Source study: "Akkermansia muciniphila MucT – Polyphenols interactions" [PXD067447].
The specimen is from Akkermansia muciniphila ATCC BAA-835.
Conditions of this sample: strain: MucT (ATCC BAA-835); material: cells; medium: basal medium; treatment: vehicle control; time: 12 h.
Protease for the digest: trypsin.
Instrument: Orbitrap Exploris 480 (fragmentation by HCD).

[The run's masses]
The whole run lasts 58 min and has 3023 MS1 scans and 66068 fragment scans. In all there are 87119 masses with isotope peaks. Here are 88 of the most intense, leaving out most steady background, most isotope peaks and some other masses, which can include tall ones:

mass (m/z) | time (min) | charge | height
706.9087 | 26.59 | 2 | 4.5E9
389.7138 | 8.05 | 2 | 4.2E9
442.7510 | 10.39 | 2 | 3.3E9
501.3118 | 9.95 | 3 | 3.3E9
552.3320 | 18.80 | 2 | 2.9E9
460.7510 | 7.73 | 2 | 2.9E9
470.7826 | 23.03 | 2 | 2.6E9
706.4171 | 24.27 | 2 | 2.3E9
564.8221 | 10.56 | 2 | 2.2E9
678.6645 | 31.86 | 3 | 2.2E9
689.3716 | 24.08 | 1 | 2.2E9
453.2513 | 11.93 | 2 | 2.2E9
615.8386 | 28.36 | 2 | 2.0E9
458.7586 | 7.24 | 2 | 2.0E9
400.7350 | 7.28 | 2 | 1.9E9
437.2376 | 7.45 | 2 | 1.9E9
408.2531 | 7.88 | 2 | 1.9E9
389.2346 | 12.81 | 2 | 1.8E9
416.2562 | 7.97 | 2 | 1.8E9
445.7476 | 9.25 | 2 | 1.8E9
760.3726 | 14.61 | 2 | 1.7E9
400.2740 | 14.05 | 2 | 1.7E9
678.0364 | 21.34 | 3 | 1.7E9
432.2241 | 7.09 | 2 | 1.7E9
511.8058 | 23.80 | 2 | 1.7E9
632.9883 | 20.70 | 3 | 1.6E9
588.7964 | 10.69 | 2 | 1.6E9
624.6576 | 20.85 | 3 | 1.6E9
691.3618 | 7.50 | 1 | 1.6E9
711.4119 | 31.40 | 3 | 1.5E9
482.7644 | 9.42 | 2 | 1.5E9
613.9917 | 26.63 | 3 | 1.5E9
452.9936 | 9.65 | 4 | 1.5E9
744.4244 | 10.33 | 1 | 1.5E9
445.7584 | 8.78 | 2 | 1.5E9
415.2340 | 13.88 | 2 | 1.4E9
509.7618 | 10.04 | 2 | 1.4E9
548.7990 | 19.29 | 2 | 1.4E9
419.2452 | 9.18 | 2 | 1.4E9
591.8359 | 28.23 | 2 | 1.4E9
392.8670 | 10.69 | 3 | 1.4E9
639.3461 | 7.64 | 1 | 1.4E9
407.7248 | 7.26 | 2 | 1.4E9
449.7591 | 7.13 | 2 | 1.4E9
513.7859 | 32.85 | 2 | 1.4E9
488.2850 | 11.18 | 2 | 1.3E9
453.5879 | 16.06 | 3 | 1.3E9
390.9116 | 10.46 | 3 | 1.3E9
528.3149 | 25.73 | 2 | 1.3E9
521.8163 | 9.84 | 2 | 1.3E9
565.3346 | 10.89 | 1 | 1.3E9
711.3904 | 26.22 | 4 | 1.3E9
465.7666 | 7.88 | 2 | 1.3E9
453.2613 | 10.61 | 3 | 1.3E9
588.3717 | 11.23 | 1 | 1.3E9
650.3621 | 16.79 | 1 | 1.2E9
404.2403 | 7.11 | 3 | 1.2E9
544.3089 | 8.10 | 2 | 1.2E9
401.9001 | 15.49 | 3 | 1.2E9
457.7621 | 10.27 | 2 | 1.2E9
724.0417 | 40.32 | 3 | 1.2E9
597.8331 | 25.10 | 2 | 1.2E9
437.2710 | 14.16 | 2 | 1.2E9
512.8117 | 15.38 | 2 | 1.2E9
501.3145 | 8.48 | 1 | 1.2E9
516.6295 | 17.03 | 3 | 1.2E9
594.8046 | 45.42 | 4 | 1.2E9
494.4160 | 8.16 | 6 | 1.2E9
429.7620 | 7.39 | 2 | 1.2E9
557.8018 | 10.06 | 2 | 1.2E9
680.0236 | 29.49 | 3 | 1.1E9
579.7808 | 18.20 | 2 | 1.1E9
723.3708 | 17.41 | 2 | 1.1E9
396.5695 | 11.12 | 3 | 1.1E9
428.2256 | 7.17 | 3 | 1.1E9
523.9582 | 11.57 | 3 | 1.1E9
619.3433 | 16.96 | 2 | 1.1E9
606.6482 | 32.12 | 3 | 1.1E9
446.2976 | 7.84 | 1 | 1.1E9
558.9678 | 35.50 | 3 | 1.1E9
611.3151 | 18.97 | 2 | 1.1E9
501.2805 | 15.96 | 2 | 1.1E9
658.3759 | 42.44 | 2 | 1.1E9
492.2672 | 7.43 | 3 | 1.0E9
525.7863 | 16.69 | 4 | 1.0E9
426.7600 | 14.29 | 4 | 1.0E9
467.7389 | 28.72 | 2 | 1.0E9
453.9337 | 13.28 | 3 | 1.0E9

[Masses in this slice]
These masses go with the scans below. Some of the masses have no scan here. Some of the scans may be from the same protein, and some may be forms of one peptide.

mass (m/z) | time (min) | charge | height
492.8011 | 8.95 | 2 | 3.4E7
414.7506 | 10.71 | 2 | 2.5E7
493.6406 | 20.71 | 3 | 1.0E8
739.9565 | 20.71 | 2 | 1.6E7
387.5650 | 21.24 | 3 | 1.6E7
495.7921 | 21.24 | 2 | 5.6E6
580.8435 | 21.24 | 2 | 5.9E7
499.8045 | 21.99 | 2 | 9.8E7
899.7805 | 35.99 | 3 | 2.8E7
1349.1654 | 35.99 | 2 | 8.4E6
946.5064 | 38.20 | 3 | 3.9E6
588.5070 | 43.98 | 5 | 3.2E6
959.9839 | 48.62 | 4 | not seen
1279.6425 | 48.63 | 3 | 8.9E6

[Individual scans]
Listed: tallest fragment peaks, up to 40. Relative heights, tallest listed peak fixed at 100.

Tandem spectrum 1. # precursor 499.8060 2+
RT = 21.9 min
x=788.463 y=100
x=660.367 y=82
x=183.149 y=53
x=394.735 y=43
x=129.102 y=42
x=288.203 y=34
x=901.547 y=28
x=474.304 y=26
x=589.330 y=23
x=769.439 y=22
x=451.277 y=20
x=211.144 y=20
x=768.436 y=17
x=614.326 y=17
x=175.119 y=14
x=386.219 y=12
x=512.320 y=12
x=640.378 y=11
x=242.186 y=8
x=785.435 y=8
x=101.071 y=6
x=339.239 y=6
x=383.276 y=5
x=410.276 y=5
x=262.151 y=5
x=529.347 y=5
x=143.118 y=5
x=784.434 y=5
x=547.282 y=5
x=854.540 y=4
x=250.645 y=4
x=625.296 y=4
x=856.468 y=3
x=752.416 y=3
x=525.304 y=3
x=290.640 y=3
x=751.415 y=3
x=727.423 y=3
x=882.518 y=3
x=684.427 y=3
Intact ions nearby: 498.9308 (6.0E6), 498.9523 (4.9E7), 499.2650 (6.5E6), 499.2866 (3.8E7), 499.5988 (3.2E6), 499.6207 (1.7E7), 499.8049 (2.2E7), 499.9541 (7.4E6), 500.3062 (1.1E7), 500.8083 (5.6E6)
Possible identities:
  PLKADSIVR - 99%
Protein: Beta-galactosidase (Amuc_0771, B2UQ71)
Annotated peaks:
- 175.119: y1
- 474.304: y4
- 589.330: y5
- 660.367: y6
- 788.463: y7
- 394.735: y7^2
- 901.547: y8
- 451.277: y8^2
- 211.144: b2
- 339.239: b3
- 410.276: b4
- 525.304: b5
- 386.219: y7-17^2
- 183.149: a2
- 242.186: LK internal

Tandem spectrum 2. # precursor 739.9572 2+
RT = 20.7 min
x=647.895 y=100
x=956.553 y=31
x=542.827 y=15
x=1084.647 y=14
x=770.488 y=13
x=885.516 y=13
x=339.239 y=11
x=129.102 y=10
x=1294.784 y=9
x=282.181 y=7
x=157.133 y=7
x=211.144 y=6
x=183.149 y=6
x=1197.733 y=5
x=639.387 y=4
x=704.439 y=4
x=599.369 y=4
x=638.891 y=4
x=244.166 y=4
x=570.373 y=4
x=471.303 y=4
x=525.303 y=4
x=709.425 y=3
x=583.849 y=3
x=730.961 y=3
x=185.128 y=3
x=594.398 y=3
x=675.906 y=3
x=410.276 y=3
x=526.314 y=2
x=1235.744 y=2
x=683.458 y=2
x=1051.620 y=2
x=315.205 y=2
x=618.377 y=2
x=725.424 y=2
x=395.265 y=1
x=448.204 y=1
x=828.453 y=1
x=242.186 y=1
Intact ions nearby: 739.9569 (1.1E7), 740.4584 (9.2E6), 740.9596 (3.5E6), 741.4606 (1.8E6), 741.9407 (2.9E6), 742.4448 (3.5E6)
Possible identities:
  ALPLKADSIVRAPK - 99%
Protein: Beta-galactosidase (Amuc_0771, B2UQ71)
Annotated peaks:
- 244.166: y2
- 315.205: y3
- 471.303: y4
- 570.373: y5
- 683.458: y6
- 770.488: y7
- 885.516: y8
- 956.553: y9
- 1084.647: y10
- 542.827: y10^2
- 1197.733: y11
- 599.369: y11^2
- 1294.784: y12
- 647.895: y12^2
- 704.439: y13^2
- 185.128: b2
- 282.181: b3
- 395.265: b4
- 594.398: b6
- 709.425: b7
- 1235.744: b12
- 618.377: b12^2
- 129.102: y1-18
- 638.891: y12-18^2
- 639.387: y12-17^2
- 157.133: a2
- 183.149: LP-28 internal
- 211.144: LP internal
- 242.186: LK internal
- 339.239: PLK internal
- 410.276: PLKA internal
- 525.303: PLKAD internal

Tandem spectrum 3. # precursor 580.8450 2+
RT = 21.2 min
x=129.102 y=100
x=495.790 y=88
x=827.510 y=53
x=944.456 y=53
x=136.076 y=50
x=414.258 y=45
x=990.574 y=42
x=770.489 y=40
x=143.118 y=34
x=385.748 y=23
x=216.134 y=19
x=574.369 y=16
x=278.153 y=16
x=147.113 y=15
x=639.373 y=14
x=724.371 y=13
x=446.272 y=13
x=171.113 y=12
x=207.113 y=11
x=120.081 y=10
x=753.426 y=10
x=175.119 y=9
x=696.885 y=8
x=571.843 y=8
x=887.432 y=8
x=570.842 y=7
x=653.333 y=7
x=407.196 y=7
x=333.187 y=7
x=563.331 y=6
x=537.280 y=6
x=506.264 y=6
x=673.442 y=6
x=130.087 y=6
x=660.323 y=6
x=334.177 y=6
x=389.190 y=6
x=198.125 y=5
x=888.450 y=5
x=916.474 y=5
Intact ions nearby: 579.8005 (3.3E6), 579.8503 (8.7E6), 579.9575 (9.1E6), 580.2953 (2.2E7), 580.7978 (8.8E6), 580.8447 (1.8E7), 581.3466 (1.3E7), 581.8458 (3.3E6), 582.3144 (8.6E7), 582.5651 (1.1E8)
Possible identities:
  GIYGPVKLGTR - 99%
Protein: Beta-galactosidase (Amuc_0771, B2UQ71)
Annotated peaks:
- 175.119: y1
- 333.187: y3
- 446.272: y4
- 574.369: y5
- 673.442: y6
- 770.489: y7
- 385.748: y7^2
- 827.510: y8
- 414.258: y8^2
- 990.574: y9
- 495.790: y9^2
- 171.113: b2
- 334.177: b3
- 143.118: a2
- 571.843: precursor-18^2
- 136.076: Imm-Y
Likely also present: SKGYAFVEMK/2 at m/z 580.29, with y1 147.113, b2 216.134, y2 278.153, y3 407.196, y4 506.264, y5 653.333, y6 724.371, y7 887.432, y8 944.456

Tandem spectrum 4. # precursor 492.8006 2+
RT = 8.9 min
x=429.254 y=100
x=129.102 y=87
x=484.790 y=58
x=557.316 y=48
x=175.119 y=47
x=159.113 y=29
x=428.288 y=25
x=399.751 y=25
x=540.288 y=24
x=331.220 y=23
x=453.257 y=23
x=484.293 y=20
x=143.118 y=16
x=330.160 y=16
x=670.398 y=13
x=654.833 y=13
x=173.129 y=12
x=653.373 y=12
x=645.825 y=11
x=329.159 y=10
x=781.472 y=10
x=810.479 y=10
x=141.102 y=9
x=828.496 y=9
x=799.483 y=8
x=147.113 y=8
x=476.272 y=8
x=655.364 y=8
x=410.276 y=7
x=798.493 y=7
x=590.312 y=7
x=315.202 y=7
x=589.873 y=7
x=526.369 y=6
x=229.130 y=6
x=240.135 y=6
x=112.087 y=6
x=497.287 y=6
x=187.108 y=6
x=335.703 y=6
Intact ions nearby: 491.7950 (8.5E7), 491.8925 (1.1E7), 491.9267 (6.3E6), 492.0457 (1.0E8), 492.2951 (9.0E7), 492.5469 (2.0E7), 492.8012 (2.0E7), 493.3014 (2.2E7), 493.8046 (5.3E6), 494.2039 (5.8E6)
Possible identities:
  SVKLPERR - 99%
Protein: Beta-galactosidase (Amuc_0771, B2UQ71)
Annotated peaks:
- 175.119: y1
- 331.220: y2
- 557.316: y4
- 670.398: y5
- 335.703: y5^2
- 798.493: y6
- 399.751: y6^2
- 187.108: b2
- 315.202: b3
- 428.288: b4
- 810.479: b7
- 540.288: y4-17
- 653.373: y5-17
- 781.472: y6-17
- 410.276: b4-18
- 159.113: a2
- 484.293: precursor-17^2
- 112.087: Imm-R-17

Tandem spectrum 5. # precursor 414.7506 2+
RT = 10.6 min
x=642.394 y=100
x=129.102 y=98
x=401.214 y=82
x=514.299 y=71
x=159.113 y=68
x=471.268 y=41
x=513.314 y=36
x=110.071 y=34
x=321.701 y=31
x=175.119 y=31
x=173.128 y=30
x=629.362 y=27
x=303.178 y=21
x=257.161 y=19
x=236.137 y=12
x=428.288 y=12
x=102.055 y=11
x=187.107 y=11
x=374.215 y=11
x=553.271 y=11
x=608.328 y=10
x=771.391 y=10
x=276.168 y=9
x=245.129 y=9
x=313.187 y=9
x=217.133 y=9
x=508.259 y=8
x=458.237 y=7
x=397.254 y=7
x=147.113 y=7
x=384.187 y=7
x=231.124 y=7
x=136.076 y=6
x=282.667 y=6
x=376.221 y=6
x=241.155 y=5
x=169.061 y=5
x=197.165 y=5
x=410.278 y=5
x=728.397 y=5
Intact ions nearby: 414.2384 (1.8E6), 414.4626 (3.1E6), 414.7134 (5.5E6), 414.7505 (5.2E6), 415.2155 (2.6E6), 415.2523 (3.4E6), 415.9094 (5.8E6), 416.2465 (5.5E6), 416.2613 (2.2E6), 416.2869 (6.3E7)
Compared with scan 4, this peptide measures about 156.10 Da lighter. The peaks in common include scan 4's b2, b4 and y1. Shifted by that mass, divided by the ion's charge: that scan's y4 to 401.214 (y3 here), y5 to 514.299 (y4 here), y6 to 642.394 (y5 here), y6^2 to 321.701 (y5^2 here).
Possible identities:
  SVKLPER - 95%
Protein: Beta-galactosidase (Amuc_0771, B2UQ71)
Annotated peaks:
- 175.119: y1
- 401.214: y3
- 514.299: y4
- 642.394: y5
- 321.701: y5^2
- 187.107: b2
- 428.288: b4
- 384.187: y3-17
- 313.187: y5-17^2
- 410.278: b4-18
- 159.113: a2
- 102.055: Imm-E

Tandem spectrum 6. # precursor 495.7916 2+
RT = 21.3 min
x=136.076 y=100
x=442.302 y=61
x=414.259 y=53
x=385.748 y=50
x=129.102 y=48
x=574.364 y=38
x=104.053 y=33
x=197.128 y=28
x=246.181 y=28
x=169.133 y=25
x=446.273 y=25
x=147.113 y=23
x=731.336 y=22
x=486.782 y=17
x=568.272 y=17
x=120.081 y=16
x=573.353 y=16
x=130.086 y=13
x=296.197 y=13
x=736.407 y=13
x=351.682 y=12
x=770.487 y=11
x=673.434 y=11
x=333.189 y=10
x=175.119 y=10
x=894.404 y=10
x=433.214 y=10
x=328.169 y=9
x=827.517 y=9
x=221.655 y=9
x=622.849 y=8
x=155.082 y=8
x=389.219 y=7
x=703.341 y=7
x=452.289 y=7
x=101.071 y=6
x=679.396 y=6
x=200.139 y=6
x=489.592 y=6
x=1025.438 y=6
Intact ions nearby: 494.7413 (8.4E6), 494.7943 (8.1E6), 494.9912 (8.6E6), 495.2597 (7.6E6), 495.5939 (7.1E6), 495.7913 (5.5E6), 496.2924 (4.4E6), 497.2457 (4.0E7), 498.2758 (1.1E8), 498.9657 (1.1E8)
Relative to scan 3, the neutral mass is about 170.11 Da lighter. The two peak together, so the shorter may have broken off the longer in the ion source. Recurring here: scan 3's y3, y4, y5, y6, y7, y7^2, y8 and y8^2.
Possible identities:
  YGPVKLGTR - 99%
Protein: Beta-galactosidase (Amuc_0771, B2UQ71)
Annotated peaks:
- 175.119: y1
- 333.189: y3
- 446.273: y4
- 574.364: y5
- 673.434: y6
- 770.487: y7
- 385.748: y7^2
- 827.517: y8
- 414.259: y8^2
- 486.782: precursor-18^2
- 155.082: GP internal
- 169.133: PV-28 internal
- 197.128: PV internal
- 136.076: Imm-Y

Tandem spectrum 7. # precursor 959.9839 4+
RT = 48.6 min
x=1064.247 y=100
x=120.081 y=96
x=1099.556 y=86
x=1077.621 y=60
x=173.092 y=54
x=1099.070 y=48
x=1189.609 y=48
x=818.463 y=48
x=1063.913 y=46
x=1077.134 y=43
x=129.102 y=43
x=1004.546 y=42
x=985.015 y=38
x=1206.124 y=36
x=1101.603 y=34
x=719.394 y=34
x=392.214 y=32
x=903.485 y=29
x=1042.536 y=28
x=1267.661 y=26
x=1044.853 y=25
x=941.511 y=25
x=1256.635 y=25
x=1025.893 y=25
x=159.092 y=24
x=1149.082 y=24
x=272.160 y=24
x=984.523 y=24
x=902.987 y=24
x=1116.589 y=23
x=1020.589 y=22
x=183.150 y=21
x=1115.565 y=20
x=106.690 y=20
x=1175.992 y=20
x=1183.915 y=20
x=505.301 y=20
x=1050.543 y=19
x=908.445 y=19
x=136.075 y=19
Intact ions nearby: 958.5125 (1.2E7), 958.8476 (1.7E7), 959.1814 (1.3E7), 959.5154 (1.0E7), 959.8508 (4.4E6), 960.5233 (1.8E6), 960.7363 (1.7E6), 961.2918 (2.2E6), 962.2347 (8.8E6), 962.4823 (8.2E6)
Possible identities:
  TAVPSGPPETLEFTNVNDYAQVYLDGELVGTLDRR - 60%
  something unlisted - 40%
Protein: Beta-galactosidase (Amuc_0771, B2UQ71), if the peptide is right
Annotated peaks:
- 902.987: y16^2
- 984.523: y17^2
- 173.092: b2
- 272.160: b3
- 1050.543: b11
- 120.081: Imm-F
- 136.075: Imm-Y
- 903.485: y16^2 iso1

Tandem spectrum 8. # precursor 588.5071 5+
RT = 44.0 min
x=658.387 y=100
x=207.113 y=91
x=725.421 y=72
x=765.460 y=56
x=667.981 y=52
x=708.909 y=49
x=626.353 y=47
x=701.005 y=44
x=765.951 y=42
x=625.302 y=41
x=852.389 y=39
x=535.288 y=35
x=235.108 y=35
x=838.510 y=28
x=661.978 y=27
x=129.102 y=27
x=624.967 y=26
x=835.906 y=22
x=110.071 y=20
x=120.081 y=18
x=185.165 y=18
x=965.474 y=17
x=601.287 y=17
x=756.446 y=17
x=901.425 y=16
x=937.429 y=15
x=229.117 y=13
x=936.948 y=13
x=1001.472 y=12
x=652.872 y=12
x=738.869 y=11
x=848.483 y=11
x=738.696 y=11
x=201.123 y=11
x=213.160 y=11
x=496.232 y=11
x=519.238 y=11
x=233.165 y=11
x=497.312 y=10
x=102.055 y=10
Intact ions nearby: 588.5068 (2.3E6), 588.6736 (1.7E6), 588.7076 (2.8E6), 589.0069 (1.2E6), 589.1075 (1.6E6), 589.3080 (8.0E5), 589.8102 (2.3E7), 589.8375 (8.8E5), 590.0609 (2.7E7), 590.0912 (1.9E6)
Possible identities:
  KPGTLEVLVEAMGHINFHISMESDRK - 90%
Protein: Beta-galactosidase (Amuc_0771, B2UQ71)
Annotated peaks:
- 852.389: y7
- 965.474: y8
- 625.302: y10^2
- 738.869: y12^2
- 835.906: y14^2
- 901.425: y15^2
- 601.287: y15^3
- 936.948: y16^2
- 624.967: y16^3
- 1001.472: y17^2
- 667.981: y17^3
- 701.005: y18^3
- 738.696: y19^3
- 497.312: b5
- 626.353: b6
- 725.421: b7
- 838.510: b8
- 129.102: y1-18
- 185.165: VL-28 internal
- 201.123: IS internal
- 213.160: VL internal
- 229.117: EV internal
- 102.055: Imm-E
- 110.071: Imm-H
- 120.081: Imm-F

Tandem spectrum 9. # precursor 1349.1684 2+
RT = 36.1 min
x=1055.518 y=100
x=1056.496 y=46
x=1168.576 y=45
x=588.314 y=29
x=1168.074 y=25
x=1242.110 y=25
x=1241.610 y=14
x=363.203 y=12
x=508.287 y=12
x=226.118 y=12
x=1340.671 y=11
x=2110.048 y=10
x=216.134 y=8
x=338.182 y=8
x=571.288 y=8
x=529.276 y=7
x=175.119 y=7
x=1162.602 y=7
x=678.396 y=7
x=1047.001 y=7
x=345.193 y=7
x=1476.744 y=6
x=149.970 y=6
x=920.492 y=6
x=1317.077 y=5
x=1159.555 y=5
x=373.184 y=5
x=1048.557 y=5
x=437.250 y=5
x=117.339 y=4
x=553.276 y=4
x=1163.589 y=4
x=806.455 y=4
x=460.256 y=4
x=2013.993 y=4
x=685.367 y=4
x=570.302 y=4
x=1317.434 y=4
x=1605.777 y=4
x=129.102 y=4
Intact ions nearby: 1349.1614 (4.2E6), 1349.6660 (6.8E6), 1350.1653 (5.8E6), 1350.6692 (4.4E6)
Possible identities:
  SKFPQPPYFEQWNQNQGIAVYR - 99%
Protein: Beta-galactosidase (Amuc_0771, B2UQ71)
Annotated peaks:
- 175.119: y1
- 338.182: y2
- 437.250: y3
- 508.287: y4
- 678.396: y6
- 806.455: y7
- 920.492: y8
- 1048.557: y9
- 1162.602: y10
- 1476.744: y12
- 1605.777: y13
- 2110.048: y17
- 1055.518: y17^2
- 1168.074: y19^2
- 1241.610: y20^2
- 216.134: b2
- 363.203: b3
- 460.256: b4
- 588.314: b5
- 685.367: b6
- 1047.001: y17-17^2
- 1159.555: y19-17^2
- 345.193: b3-18
- 570.302: b5-18
- 571.288: b5-17
- 1340.671: precursor-17^2
- 226.118: PQ internal
- 1168.576: y19^2 iso1
- 1242.110: y20^2 iso1

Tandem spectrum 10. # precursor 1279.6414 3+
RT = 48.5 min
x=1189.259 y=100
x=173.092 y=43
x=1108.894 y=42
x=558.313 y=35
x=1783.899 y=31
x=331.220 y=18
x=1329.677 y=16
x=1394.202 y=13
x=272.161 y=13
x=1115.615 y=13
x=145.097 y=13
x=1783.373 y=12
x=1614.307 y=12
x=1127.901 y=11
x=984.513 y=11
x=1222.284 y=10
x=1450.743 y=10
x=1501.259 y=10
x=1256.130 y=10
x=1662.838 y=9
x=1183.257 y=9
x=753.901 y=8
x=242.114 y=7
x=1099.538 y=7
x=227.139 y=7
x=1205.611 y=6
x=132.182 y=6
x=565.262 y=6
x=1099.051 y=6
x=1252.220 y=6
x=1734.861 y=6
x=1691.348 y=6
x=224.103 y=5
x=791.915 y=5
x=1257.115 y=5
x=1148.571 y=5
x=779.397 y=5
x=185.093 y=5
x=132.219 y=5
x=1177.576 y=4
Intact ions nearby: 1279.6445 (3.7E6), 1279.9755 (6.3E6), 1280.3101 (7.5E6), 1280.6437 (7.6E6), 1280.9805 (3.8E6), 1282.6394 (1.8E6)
Possible identities:
  TAVPSGPPETLEFTNVNDYAQVYLDGELVGTLDRR - 99%
Protein: Beta-galactosidase (Amuc_0771, B2UQ71)
Annotated peaks:
- 331.220: y2
- 1115.615: y10
- 558.313: y10^2
- 753.901: y13^2
- 984.513: y17^2
- 1099.051: y19^2
- 1148.571: y20^2
- 1205.611: y21^2
- 1256.130: y22^2
- 1329.677: y23^2
- 1394.202: y24^2
- 1450.743: y25^2
- 1501.259: y26^2
- 1614.307: y28^2
- 1662.838: y29^2
- 1691.348: y30^2
- 1734.861: y31^2
- 1783.373: y32^2
- 1189.259: y32^3
- 1222.284: y33^3
- 173.092: b2
- 272.161: b3
- 145.097: a2
- 185.093: PS internal
- 224.103: PSG-18 internal
- 242.114: PSG internal
- 565.262: PSGPPE internal

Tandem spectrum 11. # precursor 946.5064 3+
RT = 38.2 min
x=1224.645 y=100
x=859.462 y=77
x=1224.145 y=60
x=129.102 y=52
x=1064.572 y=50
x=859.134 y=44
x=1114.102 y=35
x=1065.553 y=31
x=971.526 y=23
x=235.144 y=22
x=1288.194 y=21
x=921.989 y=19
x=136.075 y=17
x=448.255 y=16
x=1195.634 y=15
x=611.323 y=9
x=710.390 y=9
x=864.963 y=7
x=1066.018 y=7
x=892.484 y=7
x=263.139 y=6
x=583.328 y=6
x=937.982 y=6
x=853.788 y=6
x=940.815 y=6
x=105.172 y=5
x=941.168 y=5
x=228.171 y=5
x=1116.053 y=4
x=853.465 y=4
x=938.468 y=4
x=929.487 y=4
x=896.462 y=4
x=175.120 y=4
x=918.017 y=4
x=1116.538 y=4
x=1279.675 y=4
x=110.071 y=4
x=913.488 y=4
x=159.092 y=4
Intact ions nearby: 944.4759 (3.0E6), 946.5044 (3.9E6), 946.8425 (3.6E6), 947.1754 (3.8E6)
Possible identities:
  YVKGYVWVNGINVGRYWNVGPQLR - 90%
Protein: Beta-galactosidase (Amuc_0771, B2UQ71)
Annotated peaks:
- 175.120: y1
- 864.963: y15^2
- 921.989: y16^2
- 971.526: y17^2
- 1064.572: y18^2
- 1114.102: y19^2
- 1195.634: y20^2
- 1224.145: y21^2
- 1288.194: y22^2
- 859.134: y22^3
- 263.139: b2
- 448.255: b4
- 611.323: b5
- 710.390: b6
- 896.462: b7
- 1279.675: b11
- 853.465: b15^2
- 913.488: y16-17^2
- 235.144: a2
- 583.328: a5
- 228.171: VK internal
- 136.075: Imm-Y
- 159.092: Imm-W
- 859.462: y22^3 iso1
- 1224.645: y21^2 iso1

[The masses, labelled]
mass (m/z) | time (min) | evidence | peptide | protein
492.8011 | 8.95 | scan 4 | SVKLPERR | Beta-galactosidase (B2UQ71)
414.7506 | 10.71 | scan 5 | SVKLPER | Beta-galactosidase (B2UQ71)
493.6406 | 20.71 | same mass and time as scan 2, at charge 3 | ALPLKADSIVRAPK | Beta-galactosidase (B2UQ71)
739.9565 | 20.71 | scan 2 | ALPLKADSIVRAPK | Beta-galactosidase (B2UQ71)
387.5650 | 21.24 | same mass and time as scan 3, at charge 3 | GIYGPVKLGTR | Beta-galactosidase (B2UQ71)
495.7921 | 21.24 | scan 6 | YGPVKLGTR | Beta-galactosidase (B2UQ71)
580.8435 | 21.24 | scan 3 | GIYGPVKLGTR | Beta-galactosidase (B2UQ71)
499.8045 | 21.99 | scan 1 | PLKADSIVR | Beta-galactosidase (B2UQ71)
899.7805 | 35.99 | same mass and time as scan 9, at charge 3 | SKFPQPPYFEQWNQNQGIAVYR | Beta-galactosidase (B2UQ71)
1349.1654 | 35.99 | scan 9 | SKFPQPPYFEQWNQNQGIAVYR | Beta-galactosidase (B2UQ71)
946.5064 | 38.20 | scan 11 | YVKGYVWVNGINVGRYWNVGPQLR | Beta-galactosidase (B2UQ71)
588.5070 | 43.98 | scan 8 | KPGTLEVLVEAMGHINFHISMESDRK | Beta-galactosidase (B2UQ71)
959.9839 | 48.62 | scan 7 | TAVPSGPPETLEFTNVNDYAQVYLDGELVGTLDRR (uncertain) | Beta-galactosidase (B2UQ71), if the peptide is right
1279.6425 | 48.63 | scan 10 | TAVPSGPPETLEFTNVNDYAQVYLDGELVGTLDRR | Beta-galactosidase (B2UQ71)

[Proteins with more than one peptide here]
- Scans 1, 2, 3, 4, 5, 6, 8, 9, 10 and 11: 10 peptides of Beta-galactosidase (Amuc_0771, B2UQ71). These scans cover residues 411-467, 472-516, 525-538 and 570-593 of its 643 residues. Scan 7 may belong here too.